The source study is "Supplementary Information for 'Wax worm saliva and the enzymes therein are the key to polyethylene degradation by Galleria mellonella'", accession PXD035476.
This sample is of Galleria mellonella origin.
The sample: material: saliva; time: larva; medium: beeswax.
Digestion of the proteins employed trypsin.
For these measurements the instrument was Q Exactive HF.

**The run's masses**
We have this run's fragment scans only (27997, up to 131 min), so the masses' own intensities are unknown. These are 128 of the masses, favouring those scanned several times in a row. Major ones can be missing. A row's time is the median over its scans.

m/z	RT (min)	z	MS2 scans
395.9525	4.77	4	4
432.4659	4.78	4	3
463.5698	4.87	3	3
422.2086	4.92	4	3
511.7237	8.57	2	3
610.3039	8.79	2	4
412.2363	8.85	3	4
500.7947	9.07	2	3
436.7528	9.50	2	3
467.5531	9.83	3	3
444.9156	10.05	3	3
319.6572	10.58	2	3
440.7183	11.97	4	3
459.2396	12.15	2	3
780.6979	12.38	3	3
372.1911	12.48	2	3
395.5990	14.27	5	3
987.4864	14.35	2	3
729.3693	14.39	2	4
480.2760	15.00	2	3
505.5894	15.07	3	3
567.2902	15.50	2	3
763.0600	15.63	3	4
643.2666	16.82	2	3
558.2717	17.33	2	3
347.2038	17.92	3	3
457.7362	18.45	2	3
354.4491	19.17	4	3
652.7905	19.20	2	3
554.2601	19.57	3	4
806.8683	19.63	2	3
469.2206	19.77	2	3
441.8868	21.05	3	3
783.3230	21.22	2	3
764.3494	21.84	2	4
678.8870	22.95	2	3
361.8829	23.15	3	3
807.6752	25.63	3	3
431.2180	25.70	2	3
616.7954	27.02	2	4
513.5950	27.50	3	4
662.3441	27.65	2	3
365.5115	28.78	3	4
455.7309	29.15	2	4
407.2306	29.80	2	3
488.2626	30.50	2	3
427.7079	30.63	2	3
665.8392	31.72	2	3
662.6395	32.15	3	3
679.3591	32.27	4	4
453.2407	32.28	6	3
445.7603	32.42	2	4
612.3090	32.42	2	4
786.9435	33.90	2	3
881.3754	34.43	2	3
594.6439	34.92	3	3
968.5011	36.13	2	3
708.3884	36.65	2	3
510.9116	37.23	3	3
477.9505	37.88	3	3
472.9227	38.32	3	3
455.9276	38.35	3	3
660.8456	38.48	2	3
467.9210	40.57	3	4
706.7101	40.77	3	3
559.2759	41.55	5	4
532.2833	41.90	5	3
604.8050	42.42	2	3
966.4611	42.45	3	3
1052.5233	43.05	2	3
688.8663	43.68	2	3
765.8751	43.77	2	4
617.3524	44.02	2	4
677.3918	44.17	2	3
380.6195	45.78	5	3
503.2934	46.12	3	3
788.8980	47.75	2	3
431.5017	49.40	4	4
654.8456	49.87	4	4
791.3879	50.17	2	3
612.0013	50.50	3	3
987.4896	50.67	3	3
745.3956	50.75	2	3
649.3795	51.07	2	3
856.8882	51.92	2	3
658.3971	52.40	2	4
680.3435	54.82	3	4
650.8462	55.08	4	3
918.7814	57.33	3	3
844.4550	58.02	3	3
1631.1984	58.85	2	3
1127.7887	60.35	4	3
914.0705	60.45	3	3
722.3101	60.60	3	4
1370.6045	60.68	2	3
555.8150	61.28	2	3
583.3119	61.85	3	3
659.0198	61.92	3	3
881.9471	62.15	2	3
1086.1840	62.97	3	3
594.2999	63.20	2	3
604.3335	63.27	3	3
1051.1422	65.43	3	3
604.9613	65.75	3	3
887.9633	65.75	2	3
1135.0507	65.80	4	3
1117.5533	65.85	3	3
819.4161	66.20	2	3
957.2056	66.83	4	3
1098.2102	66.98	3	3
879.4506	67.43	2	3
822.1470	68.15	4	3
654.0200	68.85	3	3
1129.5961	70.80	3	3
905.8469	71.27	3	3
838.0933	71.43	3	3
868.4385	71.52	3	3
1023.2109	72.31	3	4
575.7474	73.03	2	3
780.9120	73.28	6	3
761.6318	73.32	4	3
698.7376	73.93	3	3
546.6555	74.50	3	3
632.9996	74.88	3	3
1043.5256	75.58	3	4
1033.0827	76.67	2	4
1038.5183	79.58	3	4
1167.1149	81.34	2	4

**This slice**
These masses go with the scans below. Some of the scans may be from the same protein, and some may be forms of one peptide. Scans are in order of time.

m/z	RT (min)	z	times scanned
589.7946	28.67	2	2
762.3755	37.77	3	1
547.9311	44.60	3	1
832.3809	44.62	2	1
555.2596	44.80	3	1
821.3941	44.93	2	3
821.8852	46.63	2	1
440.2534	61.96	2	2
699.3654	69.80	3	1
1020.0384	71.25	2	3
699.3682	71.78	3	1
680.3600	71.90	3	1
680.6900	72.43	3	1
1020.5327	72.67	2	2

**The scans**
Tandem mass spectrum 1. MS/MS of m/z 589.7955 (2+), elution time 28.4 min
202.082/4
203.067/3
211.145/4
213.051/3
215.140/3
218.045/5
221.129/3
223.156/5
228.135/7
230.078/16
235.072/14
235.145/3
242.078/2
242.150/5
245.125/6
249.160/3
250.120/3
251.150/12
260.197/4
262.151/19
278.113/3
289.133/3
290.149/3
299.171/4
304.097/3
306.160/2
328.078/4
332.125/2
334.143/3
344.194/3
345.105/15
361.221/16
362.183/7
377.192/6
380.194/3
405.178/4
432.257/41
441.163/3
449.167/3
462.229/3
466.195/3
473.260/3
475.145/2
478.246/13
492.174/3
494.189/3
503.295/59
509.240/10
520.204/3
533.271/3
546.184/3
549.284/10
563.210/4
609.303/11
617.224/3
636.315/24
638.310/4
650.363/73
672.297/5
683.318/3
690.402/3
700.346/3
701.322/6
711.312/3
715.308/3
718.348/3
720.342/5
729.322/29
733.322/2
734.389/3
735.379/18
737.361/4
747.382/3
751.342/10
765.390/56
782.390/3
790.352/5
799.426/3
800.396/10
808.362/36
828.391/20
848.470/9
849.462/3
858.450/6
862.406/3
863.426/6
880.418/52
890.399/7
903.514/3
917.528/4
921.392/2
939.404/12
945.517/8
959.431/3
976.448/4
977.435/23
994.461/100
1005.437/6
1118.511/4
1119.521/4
Likeliest peptide: ALNDDFAAVSR
ID confidence: 0.99
Source protein: Alaserpin isoform X7 (LOC113511617, A0A6J1WD23)
Fragment matches:
994.461  y9
650.363  y6
503.295  y5
765.390  y7
880.418  y8
432.257  y4
729.322  b7-H2O
977.435  y9-NH3
262.151  y2
361.221  y3
230.078  int(ND)
345.105  int(NDD)
228.135  int(LN)
245.125  y2-NH3
242.150  int(AAV)
976.448  y9-H2O
299.171  b3
202.082  int(ND-CO)
405.178  int(DFAA)
334.143  int(DFA)
344.194  y3-NH3
290.149  int(FAA)
449.167  int(DDFA)
492.174  int(NDDF)
862.406  y8-H2O
747.382  y7-H2O

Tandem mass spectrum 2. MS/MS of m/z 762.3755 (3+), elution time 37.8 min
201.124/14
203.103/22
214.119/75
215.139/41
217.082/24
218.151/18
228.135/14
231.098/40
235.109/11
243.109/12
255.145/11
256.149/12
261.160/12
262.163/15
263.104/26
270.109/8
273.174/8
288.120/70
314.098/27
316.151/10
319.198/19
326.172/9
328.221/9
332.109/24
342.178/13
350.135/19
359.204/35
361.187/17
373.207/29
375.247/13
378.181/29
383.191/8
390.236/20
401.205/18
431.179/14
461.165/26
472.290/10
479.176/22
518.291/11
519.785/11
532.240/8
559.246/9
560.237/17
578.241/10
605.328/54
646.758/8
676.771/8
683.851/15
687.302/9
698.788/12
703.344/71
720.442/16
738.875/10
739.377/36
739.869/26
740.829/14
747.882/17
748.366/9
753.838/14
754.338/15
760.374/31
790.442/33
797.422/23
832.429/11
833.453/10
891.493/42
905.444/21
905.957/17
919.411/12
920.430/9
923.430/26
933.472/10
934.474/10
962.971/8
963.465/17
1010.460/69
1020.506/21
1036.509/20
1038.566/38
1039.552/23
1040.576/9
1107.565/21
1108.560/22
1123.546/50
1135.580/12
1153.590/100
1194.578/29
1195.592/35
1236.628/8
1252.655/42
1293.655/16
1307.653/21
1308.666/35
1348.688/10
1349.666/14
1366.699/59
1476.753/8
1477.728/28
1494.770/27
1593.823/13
Likeliest peptide: NVFDSEVQNVDFTK(cam)SQATAK
ID confidence: 0.90
Source protein: Alaserpin isoform X7 (LOC113511617, A0A6J1WD23)
Fragment matches:
1153.590  y10
214.119  b2
1366.699  y12
605.328  y6
1252.655  y11
891.493  y8
1038.566  y9
739.377  y13-NH3^2
790.442  y7
373.207  y4-NH3
1477.728  y13-NH3
314.098  int(DSE-H2O)
1494.770  y13
332.109  int(DSE)
797.422  y14^2
479.176  int(FDSE)
905.444  y16^2
1036.509  y18^2
390.236  y4
319.198  y3
350.135  int(FDS)
218.151  y2
747.882  y13^2
963.465  y17^2 iso1
361.187  b3
683.851  y12^2
201.124  y2-NH3
1349.666  y12-NH3
431.179  int(DSEV)
1593.823  y14
342.178  int(VQN)
919.411  b8
1135.580  y10-H2O
518.291  y5
519.785  y9^2
738.875  y13-H2O^2
316.151  int(SEV)
1348.688  y12-H2O
1476.753  y13-H2O
962.971  y17^2

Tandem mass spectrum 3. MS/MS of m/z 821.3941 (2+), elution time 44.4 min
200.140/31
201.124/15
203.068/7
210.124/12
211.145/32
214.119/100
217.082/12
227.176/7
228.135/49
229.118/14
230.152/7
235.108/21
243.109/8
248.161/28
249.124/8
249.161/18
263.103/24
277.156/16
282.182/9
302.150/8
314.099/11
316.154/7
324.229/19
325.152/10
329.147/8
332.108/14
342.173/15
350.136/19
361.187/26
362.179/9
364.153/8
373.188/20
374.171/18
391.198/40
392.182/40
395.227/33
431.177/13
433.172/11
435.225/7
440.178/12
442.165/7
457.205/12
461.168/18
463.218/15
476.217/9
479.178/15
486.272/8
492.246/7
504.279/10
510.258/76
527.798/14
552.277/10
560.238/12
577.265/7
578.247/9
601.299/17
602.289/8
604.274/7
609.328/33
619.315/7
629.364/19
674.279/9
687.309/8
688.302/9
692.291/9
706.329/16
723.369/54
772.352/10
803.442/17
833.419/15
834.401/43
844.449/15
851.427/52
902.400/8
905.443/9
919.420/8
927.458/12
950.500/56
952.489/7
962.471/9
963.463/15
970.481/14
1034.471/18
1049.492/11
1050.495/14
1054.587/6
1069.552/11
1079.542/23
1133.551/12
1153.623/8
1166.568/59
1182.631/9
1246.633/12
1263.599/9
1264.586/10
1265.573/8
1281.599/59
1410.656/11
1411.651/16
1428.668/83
Compared with scan 2, the neutral mass is about 643.33 Da lighter. Recurring here: scan 2's b2, b3 and b8. Shifted by that mass: that scan's y8 to 248.161 (y2 here), y9 to 395.227 (y3 here), y10 to 510.258 (y4 here), y11 to 609.328 (y5 here), y12 to 723.369 (y6 here).
Likeliest peptide: NVFDSEVQNVDFTK
ID confidence: 0.99
Source protein: Alaserpin isoform X7 (LOC113511617, A0A6J1WD23)
Fragment matches:
214.119  b2
1428.668  y12
510.258  y4
1166.568  y10
1281.599  y11
950.500  y8
723.369  y6
851.427  y7
228.135  int(VQ)
834.401  y7-NH3
609.328  y5
395.227  y3
200.140  int(VQ-CO)
248.161  y2
361.187  b3
263.103  int(FD)
1079.542  y9
235.108  int(FD-CO)
350.136  int(FDS)
1411.651  y12-NH3
833.419  y7-H2O
201.124  int(EV-CO)
463.218  int(VDFT)
479.178  int(FDSE)
332.108  int(DSE)
229.118  int(EV)
431.177  int(DSEV)
457.205  int(QNVD)
217.082  int(SE)
314.099  int(DSE-H2O)
1410.656  y12-H2O
1264.586  y11-NH3
476.217  b4
1263.599  y11-H2O
692.291  b6
674.279  b6-H2O
902.400  b8-NH3
329.147  int(NVD)
919.420  b8
243.109  int(QN)
249.124  int(FT)
364.153  int(DFT)
203.068  int(DS)
230.152  y2-H2O
492.246  y4-H2O
316.154  int(SEV)
Probable co-eluting peptide: ALPILVEEM(ox)PANSLK, 2+, precursor 820.95. Ions: b3 282.182, y6 629.364, y8 905.443, y10 1133.551, y11 1246.633

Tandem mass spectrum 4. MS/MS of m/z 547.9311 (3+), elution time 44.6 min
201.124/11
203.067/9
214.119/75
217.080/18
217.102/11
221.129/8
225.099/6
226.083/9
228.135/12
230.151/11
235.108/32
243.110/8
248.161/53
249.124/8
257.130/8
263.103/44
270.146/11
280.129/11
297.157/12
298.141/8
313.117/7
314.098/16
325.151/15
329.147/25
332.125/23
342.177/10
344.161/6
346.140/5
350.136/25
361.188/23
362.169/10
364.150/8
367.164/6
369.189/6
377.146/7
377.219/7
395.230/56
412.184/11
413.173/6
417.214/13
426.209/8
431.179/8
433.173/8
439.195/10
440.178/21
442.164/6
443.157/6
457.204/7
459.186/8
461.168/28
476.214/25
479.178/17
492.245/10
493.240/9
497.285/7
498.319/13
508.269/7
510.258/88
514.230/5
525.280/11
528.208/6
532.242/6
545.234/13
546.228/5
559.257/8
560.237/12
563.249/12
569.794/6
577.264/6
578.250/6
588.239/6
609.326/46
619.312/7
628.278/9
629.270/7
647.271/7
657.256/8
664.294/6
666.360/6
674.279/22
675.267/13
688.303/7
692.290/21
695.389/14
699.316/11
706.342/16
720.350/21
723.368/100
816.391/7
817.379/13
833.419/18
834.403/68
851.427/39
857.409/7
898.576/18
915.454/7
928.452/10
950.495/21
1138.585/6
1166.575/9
Same neutral mass as scan 3, at another charge and at about the same time. Recurring here: that scan's y2, y3, y4, y5, y6, y7, y8 and y10.
Likeliest peptide: NVFDSEVQNVDFTK
ID confidence: 0.99
Source protein: Alaserpin isoform X7 (LOC113511617, A0A6J1WD23)
Fragment matches:
723.368  y6
510.258  y4
214.119  b2
834.403  y7-NH3
395.230  y3
248.161  y2
609.326  y5
263.103  int(FD)
851.427  y7
235.108  int(FD-CO)
329.147  int(NVD)
350.136  int(FDS)
476.214  b4
361.188  b3
332.125  int(FDS-H2O)
674.279  b6-H2O
950.495  y8
692.290  b6
217.080  int(SE)
833.419  y7-H2O
479.178  int(FDSE)
706.342  y6-NH3
675.267  b6-NH3
417.214  y7-H2O^2
545.234  b5-H2O
563.249  b5
228.135  int(VQ)
230.151  y2-H2O
342.177  int(VQN)
492.245  y4-H2O
203.067  int(DS)
1166.575  y10
431.179  int(DSEV)
243.110  int(QN)
221.129  int(FT-CO)
364.150  int(DFT)
459.186  b4-NH3
249.124  int(FT)
457.204  int(QNVD)
377.219  y3-H2O
664.294  a6
344.161  b3-NH3
346.140  int(DFT-H2O)

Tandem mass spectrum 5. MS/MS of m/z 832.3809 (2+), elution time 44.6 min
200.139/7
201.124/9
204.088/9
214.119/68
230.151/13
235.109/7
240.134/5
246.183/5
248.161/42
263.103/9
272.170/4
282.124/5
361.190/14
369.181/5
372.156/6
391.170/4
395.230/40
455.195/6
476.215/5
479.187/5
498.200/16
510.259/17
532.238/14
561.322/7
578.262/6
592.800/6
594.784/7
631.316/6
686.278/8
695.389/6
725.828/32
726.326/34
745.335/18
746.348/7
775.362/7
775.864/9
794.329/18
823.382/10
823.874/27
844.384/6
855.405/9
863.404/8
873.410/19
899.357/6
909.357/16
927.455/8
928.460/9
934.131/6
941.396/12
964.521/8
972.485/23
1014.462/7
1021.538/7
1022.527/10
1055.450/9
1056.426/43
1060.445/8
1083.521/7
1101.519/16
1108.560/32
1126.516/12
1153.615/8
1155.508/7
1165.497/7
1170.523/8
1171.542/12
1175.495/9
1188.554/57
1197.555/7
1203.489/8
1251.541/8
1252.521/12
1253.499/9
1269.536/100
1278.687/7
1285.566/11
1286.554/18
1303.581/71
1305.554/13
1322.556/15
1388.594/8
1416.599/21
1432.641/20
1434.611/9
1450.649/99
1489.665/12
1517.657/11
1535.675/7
Likeliest peptide: no peptide assigned

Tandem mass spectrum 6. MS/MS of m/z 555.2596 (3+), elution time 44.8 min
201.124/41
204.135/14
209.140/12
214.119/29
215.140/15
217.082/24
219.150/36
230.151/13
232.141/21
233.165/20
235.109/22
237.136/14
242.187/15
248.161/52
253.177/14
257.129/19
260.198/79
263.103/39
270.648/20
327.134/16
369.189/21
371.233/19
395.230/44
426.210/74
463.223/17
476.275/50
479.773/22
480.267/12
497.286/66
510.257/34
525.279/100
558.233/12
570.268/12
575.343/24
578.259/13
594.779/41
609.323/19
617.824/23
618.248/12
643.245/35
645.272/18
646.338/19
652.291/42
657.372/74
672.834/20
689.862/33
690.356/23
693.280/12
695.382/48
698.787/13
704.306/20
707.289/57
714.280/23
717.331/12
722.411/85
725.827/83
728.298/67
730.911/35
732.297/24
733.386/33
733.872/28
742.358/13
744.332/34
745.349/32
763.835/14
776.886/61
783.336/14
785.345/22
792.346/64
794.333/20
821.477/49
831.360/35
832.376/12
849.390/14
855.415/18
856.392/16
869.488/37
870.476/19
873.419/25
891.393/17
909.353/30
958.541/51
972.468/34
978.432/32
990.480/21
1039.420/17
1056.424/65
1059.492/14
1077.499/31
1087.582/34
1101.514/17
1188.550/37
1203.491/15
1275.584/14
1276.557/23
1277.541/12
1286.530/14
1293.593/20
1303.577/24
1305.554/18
Likeliest peptide: no reliable match

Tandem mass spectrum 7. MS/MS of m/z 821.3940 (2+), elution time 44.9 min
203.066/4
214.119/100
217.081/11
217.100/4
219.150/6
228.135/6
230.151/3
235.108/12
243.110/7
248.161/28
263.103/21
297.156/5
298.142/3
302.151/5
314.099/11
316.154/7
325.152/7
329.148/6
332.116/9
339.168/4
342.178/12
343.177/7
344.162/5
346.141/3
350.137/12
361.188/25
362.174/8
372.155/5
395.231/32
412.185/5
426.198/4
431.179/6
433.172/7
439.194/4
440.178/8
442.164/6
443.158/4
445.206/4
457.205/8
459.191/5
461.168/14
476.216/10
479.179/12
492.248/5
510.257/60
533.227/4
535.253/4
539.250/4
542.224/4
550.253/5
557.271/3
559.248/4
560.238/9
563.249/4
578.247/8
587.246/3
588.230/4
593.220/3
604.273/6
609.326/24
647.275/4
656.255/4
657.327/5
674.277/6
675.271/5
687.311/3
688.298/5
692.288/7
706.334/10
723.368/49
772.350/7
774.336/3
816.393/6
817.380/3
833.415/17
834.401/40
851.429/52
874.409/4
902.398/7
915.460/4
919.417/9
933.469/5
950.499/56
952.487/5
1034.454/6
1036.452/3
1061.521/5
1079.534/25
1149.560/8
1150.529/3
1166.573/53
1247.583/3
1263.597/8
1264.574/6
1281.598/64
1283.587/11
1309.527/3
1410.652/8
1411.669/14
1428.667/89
Same precursor as scan 3. Recurring here: scan 3's y5, y6, y7, y8, y9, y10, y11 and y12.
Likeliest peptide: NVFDSEVQNVDFTK
ID confidence: 0.99
Source protein: Alaserpin isoform X7 (LOC113511617, A0A6J1WD23)
Fragment matches:
214.119  b2
1428.667  y12
1281.598  y11
510.257  y4
950.499  y8
1166.573  y10
851.429  y7
723.368  y6
834.401  y7-NH3
395.231  y3
248.161  y2
1079.534  y9
361.188  b3
609.326  y5
263.103  int(FD)
833.415  y7-H2O
235.108  int(FD-CO)
479.179  int(FDSE)
350.137  int(FDS)
342.178  int(VQN)
217.081  int(SE)
476.216  b4
919.417  b8
362.174  int(VFD)
1410.652  y12-H2O
457.205  int(QNVD)
1263.597  y11-H2O
343.177  b3-H2O
243.110  int(QN)
692.288  b6
902.398  b8-NH3
1264.574  y11-NH3
228.135  int(VQ)
674.277  b6-H2O
329.148  int(NVD)
431.179  int(DSEV)
1061.521  y9-H2O
492.248  y4-H2O
459.191  b4-NH3
675.271  b6-NH3
344.162  b3-NH3
933.469  y8-NH3
563.249  b5
535.253  a5
203.066  int(DS)
230.151  y2-H2O
774.336  b7-NH3

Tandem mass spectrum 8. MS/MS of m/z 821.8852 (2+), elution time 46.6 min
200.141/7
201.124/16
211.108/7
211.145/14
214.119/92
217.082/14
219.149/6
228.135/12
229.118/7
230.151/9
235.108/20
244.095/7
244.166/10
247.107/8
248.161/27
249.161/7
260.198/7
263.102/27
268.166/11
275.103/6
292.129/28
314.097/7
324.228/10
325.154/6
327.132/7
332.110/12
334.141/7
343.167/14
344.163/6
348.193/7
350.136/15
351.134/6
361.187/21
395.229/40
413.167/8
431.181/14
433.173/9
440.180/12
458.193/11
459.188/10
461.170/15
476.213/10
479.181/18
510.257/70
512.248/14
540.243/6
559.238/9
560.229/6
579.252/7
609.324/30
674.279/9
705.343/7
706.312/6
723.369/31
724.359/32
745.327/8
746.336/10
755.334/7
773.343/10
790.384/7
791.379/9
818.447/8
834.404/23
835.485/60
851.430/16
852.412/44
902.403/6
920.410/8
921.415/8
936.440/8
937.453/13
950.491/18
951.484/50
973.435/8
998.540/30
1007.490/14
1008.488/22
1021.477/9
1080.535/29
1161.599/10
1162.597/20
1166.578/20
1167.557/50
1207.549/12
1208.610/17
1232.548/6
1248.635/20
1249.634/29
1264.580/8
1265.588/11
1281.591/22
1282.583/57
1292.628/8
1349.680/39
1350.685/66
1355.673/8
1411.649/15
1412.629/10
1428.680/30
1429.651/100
Relative to scan 3, this peptide measures about 0.98 Da heavier. Shared peaks include scan 3's b2, b3, b4, y2, y3, y4, y5 and y6. Shifted by that mass: that scan's b8 to 920.410, y7 to 852.412, y8 to 951.484, y10 to 1167.557, y11 to 1282.583.
Likeliest peptide: NVFDSEVQ(deam)NVDFTK
ID confidence: 0.60
Alternative assignments: NVFDSEVQN(deam)VDFTK (0.40)
Localization is not certain.
Source protein: Alaserpin isoform X7 (LOC113511617, A0A6J1WD23)
Fragment matches (first sequence):
1429.651  y12
214.119  b2
510.257  y4
1282.583  y11
951.484  y8
1167.557  y10
852.412  y7
395.229  y3
723.369  y6
609.324  y5
263.102  int(FD)
248.161  y2
834.404  y7-H2O
361.187  b3
235.108  int(FD-CO)
479.181  int(FDSE)
201.124  int(EV-CO)
1411.649  y12-H2O
350.136  int(FDS)
431.181  int(DSEV)
217.082  int(SE)
332.110  int(DSE)
1265.588  y11-H2O iso1
1412.629  y12-NH3
773.343  b7-H2O
476.213  b4
459.188  b4-NH3
230.151  y2-H2O
674.279  b6-H2O
1264.580  y11-H2O
921.415  b8 iso1
920.410  b8
229.118  int(EV)
244.095  int(Q(deam)N)
314.097  int(DSE-H2O)
211.108  int(EV-H2O)
344.163  b3-NH3

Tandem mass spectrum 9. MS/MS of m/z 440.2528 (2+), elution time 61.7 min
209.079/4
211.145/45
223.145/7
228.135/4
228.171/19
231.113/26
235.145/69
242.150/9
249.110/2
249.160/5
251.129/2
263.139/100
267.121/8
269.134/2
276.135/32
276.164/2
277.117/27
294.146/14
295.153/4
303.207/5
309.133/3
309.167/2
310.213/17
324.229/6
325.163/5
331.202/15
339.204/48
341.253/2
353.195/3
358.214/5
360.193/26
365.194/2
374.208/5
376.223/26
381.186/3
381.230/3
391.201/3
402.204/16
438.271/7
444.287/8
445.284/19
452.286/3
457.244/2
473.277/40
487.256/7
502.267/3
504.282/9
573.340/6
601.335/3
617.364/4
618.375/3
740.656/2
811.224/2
Likeliest peptide: VYIPLQF
ID confidence: 0.90
Source protein: Alaserpin isoform X7 (LOC113511617, A0A6J1WD23)
Fragment matches:
263.139  b2
235.145  a2
339.204  int(PLQ)
211.145  int(IP)
473.277  b4
276.135  y2-H2O
277.117  y2-NH3
376.223  b3
445.284  a4
294.146  y2
242.150  int(LQ)
504.282  y4
487.256  y4-NH3
324.229  int(IPL)
358.214  b3-H2O
374.208  int(YIP)
617.364  y5
452.286  int(IPLQ)

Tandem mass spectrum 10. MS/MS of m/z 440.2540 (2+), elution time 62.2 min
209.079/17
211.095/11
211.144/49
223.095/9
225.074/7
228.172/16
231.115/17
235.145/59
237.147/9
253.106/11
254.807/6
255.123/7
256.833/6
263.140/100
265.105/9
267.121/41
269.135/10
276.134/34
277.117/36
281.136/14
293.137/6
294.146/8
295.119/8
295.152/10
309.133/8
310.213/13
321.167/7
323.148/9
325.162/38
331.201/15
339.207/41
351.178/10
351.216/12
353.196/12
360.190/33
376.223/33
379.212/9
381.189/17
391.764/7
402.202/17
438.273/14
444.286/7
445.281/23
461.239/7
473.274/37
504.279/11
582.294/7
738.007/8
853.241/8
The same precursor as scan 9. Recurring here: scan 9's b2, b3, b4, y2 and y4.
Likeliest peptide: VYIPLQF
ID confidence: 0.85
Alternative assignments: anything else (0.15)
Source protein: Alaserpin isoform X7 (LOC113511617, A0A6J1WD23)
Fragment matches:
263.140  b2
235.145  a2
473.274  b4
277.117  y2-NH3
276.134  y2-H2O
376.223  b3
445.281  a4
504.279  y4
294.146  y2

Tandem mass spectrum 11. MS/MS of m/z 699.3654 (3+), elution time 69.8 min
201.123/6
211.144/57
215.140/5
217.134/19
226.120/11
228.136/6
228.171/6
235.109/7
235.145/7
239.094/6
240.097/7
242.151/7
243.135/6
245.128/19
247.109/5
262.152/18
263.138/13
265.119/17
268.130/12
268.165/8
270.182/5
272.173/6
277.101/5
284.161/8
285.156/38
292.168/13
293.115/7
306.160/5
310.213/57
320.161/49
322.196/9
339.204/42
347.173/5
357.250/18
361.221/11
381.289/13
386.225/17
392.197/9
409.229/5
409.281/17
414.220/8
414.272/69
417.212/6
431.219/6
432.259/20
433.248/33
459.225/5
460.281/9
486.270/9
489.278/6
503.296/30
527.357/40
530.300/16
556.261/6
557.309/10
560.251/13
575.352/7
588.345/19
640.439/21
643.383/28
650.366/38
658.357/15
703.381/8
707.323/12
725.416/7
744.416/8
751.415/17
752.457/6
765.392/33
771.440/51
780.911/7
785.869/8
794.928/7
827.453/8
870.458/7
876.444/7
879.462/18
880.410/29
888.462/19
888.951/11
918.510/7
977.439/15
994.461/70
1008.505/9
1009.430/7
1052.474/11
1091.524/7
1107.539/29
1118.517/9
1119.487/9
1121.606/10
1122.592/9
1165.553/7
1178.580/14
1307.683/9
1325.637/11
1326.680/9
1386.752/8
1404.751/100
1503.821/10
Compared with scan 1, this peptide measures about 917.50 Da heavier. The peaks in common include scan 1's y2, y3, y4, y5, y6, y7, y8 and y9.
Likeliest peptide: (cam)-VYIPLQFALNDDFAAVSR
ID confidence: 0.75
Alternative assignments: anything else (0.25)
Source protein: Alaserpin isoform X7 (LOC113511617, A0A6J1WD23), if the peptide is right
Fragment matches:
994.461  y9
771.440  b6
320.161  b2
339.204  int(PLQ)
650.366  y6
765.392  y7
433.248  b3
503.296  y5
1107.539  y10
880.410  y8
643.383  b5
432.259  y4
245.128  y2-NH3
262.152  y2
530.300  b4
977.439  y9-NH3
1178.580  y11
292.168  a2
1325.637  y12
361.221  y3
557.309  int(PLQFA)
486.270  y5-NH3
242.151  int(AAV)
918.510  b7
347.173  int(QFA)

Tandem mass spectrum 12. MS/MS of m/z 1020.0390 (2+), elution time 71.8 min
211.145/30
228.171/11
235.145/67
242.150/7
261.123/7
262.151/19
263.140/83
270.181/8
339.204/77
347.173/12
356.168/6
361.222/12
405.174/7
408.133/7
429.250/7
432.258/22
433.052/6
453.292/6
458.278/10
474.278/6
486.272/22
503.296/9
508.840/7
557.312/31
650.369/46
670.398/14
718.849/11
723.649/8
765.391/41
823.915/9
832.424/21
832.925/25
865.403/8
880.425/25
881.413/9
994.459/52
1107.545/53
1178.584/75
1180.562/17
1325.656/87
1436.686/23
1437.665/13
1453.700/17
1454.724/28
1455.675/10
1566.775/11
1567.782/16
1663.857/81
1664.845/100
Against scan 1, the neutral mass is about 860.49 Da heavier. Recurring here: that scan's y2, y3, y4, y5, y6, y7, y8 and y9.
Likeliest peptide: VYIPLQFALNDDFAAVSR
ID confidence: 0.99
Source protein: Alaserpin isoform X7 (LOC113511617, A0A6J1WD23)
Fragment matches:
1325.656  y12
263.140  b2
1663.857  y15
339.204  int(PLQ)
1178.584  y11
235.145  a2
1107.545  y10
994.459  y9
650.369  y6
765.391  y7
557.312  int(PLQFA)
211.145  int(IP)
832.925  y15^2 iso1
880.425  y8
1436.686  y13-NH3
486.272  y5-NH3
432.258  y4
832.424  y15^2
262.151  y2
1453.700  y13
1567.782  y14 iso1
670.398  int(PLQFAL)
347.173  int(QFA)
361.222  y3
718.849  y13-NH3^2
1566.775  y14
503.296  y5
823.915  y15-NH3^2
242.150  int(LQ)

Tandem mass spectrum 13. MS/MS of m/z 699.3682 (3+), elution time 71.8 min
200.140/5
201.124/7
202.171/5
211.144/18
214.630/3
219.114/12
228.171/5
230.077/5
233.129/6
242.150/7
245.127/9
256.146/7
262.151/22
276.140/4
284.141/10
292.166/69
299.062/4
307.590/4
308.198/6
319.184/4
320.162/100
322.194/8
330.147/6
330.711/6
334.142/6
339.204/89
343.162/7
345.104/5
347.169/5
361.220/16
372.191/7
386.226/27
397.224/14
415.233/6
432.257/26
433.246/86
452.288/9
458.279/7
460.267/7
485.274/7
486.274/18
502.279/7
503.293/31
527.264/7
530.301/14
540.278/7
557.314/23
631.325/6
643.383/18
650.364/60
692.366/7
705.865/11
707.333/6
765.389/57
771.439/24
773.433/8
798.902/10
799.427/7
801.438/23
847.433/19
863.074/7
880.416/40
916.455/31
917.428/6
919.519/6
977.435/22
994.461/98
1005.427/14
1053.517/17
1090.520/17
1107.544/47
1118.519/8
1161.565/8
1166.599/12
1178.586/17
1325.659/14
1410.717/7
Against scan 12, the neutral mass is about 57.02 Da heavier. The peaks in common include that scan's y5, y6, y7, y8, y9, y10, y11 and y12. Shifted by that mass: scan 12's b2 to 320.162.
Likeliest peptide: (cam)-VYIPLQFALNDDFAAVSR
ID confidence: 0.70
Alternative assignments: anything else (0.30)
Source protein: Alaserpin isoform X7 (LOC113511617, A0A6J1WD23), if the peptide is right
Fragment matches:
320.162  b2
994.461  y9
339.204  int(PLQ)
433.246  b3
292.166  a2
650.364  y6
765.389  y7
1107.544  y10
880.416  y8
503.293  y5
432.257  y4
771.439  b6
557.314  int(PLQFA)
262.151  y2
977.435  y9-NH3
211.144  int(IP)
486.274  int(PLQF)
643.383  b5
1090.520  y10-NH3
1178.586  y11
361.220  y3
530.301  b4
1325.659  y12
219.114  int(FA)
245.127  y2-NH3
452.288  int(IPLQ)
1161.565  y11-NH3
343.162  int(LND)
242.150  int(LQ)
415.233  b3-H2O
334.142  int(DFA)
230.077  int(ND)
345.104  int(NDD)

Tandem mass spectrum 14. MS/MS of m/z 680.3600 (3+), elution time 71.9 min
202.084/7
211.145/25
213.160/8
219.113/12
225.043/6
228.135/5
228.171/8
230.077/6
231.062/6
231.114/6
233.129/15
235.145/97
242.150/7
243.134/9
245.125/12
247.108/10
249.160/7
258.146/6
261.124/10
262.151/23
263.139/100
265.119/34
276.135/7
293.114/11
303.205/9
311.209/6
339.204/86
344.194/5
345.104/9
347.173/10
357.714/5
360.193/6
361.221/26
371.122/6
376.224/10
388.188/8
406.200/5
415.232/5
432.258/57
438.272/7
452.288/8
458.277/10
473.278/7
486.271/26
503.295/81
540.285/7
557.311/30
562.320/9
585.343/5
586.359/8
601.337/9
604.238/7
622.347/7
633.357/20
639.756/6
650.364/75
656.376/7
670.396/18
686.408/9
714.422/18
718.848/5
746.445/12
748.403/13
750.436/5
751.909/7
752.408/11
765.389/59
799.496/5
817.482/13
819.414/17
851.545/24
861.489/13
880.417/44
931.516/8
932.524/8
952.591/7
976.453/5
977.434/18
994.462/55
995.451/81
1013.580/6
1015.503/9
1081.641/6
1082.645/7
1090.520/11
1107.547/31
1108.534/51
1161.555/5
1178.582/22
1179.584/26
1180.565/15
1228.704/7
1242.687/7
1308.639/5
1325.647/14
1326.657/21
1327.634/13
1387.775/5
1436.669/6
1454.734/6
Same neutral mass as scan 12, in a different charge state and at about the same time. Recurring here: that scan's y5, y6, y7, y8, y9, y10, y11 and y12.
Likeliest peptide: VYIPLQFALNDDFAAVSR
ID confidence: 0.99
Source protein: Alaserpin isoform X7 (LOC113511617, A0A6J1WD23)
Fragment matches:
263.139  b2
235.145  a2
339.204  int(PLQ)
503.295  y5
650.364  y6
765.389  y7
432.258  y4
994.462  y9
880.417  y8
1107.547  y10
557.311  int(PLQFA)
1179.584  y11 iso1
361.221  y3
486.271  y5-NH3
211.145  int(IP)
262.151  y2
1178.582  y11
1326.657  y12 iso1
977.434  y9-NH3
670.396  int(PLQFAL)
714.422  b6
1325.647  y12
861.489  b7
219.113  int(FA)
1090.520  y10-NH3
376.224  b3
347.173  int(QFA)
345.104  int(NDD)
452.288  int(IPLQ)
586.359  b5
932.524  b8
473.278  b4
242.150  int(LQ)
202.084  int(ND-CO)
276.135  int(QF)
258.146  int(AVS)
231.062  int(DD)
230.077  int(ND)
1436.669  y13-NH3
415.232  y4-NH3
228.135  int(LN)
718.848  y13-NH3^2
976.453  y9-H2O
1161.555  y11-NH3
344.194  y3-NH3

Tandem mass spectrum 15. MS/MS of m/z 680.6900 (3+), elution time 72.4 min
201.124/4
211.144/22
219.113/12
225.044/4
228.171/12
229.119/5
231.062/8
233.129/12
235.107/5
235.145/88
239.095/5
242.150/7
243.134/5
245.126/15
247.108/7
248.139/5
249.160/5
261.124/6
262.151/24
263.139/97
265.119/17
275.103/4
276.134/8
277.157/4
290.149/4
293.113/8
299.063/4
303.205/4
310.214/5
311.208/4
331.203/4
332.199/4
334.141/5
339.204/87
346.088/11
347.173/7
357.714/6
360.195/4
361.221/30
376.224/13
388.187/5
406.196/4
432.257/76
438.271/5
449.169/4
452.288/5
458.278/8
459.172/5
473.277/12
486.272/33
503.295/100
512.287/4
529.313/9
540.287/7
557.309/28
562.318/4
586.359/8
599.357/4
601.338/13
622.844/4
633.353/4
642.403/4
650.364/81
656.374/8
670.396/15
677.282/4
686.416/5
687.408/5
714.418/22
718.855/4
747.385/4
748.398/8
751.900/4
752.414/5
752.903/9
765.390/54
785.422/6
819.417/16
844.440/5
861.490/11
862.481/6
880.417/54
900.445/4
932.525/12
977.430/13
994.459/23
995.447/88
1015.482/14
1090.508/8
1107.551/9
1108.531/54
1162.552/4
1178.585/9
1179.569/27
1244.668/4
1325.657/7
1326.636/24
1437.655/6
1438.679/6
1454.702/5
Compared with scan 12, this peptide measures about 0.98 Da heavier. Recurring here: that scan's b2, y2, y3, y4, y5, y6, y7 and y8. Shifted by that mass: that scan's y9 to 995.447, y10 to 1108.531, y11 to 1179.569, y12 to 1326.636, y13 to 1454.702.
Likeliest peptide: VYIPLQFALN(deam)DDFAAVSR
ID confidence: 0.99
Source protein: Alaserpin isoform X7 (LOC113511617, A0A6J1WD23)
Fragment matches:
503.295  y5
263.139  b2
235.145  a2
995.447  y9
339.204  int(PLQ)
650.364  y6
432.257  y4
765.390  y7
1108.531  y10
880.417  y8
486.272  y5-NH3
361.221  y3
557.309  int(PLQFA)
1179.569  y11
262.151  y2
1326.636  y12
211.144  int(IP)
714.418  b6
670.396  int(PLQFAL)
376.224  b3
977.430  y9-H2O
932.525  b8
219.113  int(FA)
473.277  b4
346.088  int(N(deam)DD)
861.490  b7
586.359  b5
231.062  int(N(deam)D)
276.134  int(QF)
347.173  int(QFA)
242.150  int(LQ)
459.172  int(LN(deam)DD)
452.288  int(IPLQ)
229.119  int(LN(deam))
249.160  int(YI-CO)
1454.702  y13
248.139  int(QF-CO)
334.141  int(DFA)
277.157  int(YI)
449.169  int(DDFA)
290.149  int(FAA)
201.124  int(LN(deam)-CO)
332.199  int(FAL)
747.385  y7-H2O

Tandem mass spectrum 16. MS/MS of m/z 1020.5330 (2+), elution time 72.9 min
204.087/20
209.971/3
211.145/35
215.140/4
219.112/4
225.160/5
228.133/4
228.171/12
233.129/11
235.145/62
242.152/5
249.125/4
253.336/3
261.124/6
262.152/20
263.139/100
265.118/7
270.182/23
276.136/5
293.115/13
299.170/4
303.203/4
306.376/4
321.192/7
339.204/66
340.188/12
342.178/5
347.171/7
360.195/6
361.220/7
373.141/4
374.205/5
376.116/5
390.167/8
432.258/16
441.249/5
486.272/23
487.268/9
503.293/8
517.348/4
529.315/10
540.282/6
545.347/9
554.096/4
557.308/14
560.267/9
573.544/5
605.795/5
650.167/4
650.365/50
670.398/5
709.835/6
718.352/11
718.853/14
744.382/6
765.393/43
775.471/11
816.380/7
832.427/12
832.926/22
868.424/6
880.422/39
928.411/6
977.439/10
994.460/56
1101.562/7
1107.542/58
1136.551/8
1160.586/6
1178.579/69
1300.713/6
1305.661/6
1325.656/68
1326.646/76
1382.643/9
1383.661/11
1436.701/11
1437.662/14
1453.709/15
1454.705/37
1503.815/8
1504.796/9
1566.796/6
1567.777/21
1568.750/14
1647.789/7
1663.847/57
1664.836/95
Same neutral mass as scan 15, in a different charge state. A modification may sit on another residue here, which would move the fragments between the two sites. Shared peaks include scan 15's y2, y3, y4, y5, y6, y7, y8 and y13.
Likeliest peptide: VYIPLQ(deam)FALNDDFAAVSR
ID confidence: 0.60
Alternative assignments: VYIPLQFALNDDFAAVSR picked at isotope +1 (0.35)
Deamidation and a 13C precursor both add about 1 Da.
Source protein: Alaserpin isoform X7 (LOC113511617, A0A6J1WD23)
Fragment matches (first sequence):
263.139  b2
1664.836  y15
1178.579  y11
1325.656  y12
235.145  a2
1107.542  y10
994.460  y9
650.365  y6
765.393  y7
880.422  y8
1454.705  y13
211.145  int(IP)
486.272  y5-NH3
832.926  y15^2
1567.777  y14
262.152  y2
432.258  y4
1437.662  y13-NH3
718.853  y13-H2O^2
340.188  int(PLQ(deam))
1436.701  y13-H2O
977.439  y9-NH3
503.293  y5
361.220  y3
1647.789  y15-NH3
1160.586  y11-H2O
242.152  int(AAV)
299.170  int(ALN)
228.133  int(LN)
219.112  int(FA)

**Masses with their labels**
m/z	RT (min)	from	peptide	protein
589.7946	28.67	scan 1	ALNDDFAAVSR	Alaserpin isoform X7 (A0A6J1WD23)
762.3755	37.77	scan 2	NVFDSEVQNVDFTK(cam)SQATAK	Alaserpin isoform X7 (A0A6J1WD23)
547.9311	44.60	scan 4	NVFDSEVQNVDFTK	Alaserpin isoform X7 (A0A6J1WD23)
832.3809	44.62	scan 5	unlabelled	-
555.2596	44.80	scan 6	unlabelled	-
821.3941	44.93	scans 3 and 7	NVFDSEVQNVDFTK	Alaserpin isoform X7 (A0A6J1WD23)
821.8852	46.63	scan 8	NVFDSEVQ(deam)NVDFTK (site uncertain)	Alaserpin isoform X7 (A0A6J1WD23)
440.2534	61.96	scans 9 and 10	VYIPLQF	Alaserpin isoform X7 (A0A6J1WD23)
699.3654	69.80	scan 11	(cam)-VYIPLQFALNDDFAAVSR (uncertain)	Alaserpin isoform X7 (A0A6J1WD23), if the peptide is right
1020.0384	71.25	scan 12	VYIPLQFALNDDFAAVSR	Alaserpin isoform X7 (A0A6J1WD23)
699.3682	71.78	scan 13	(cam)-VYIPLQFALNDDFAAVSR (uncertain)	Alaserpin isoform X7 (A0A6J1WD23), if the peptide is right
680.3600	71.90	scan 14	VYIPLQFALNDDFAAVSR	Alaserpin isoform X7 (A0A6J1WD23)
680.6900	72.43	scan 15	VYIPLQFALN(deam)DDFAAVSR	Alaserpin isoform X7 (A0A6J1WD23)
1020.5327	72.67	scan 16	VYIPLQ(deam)FALNDDFAAVSR (uncertain)	Alaserpin isoform X7 (A0A6J1WD23)

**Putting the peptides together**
- Scans 1, 2, 3, 4, 7, 8, 9, 10, 12, 14, 15 and 16: 5 peptides of Alaserpin isoform X7 (LOC113511617, A0A6J1WD23). These scans cover residues 114-151 of its 396 residues. Scans 11 and 13 may belong here too.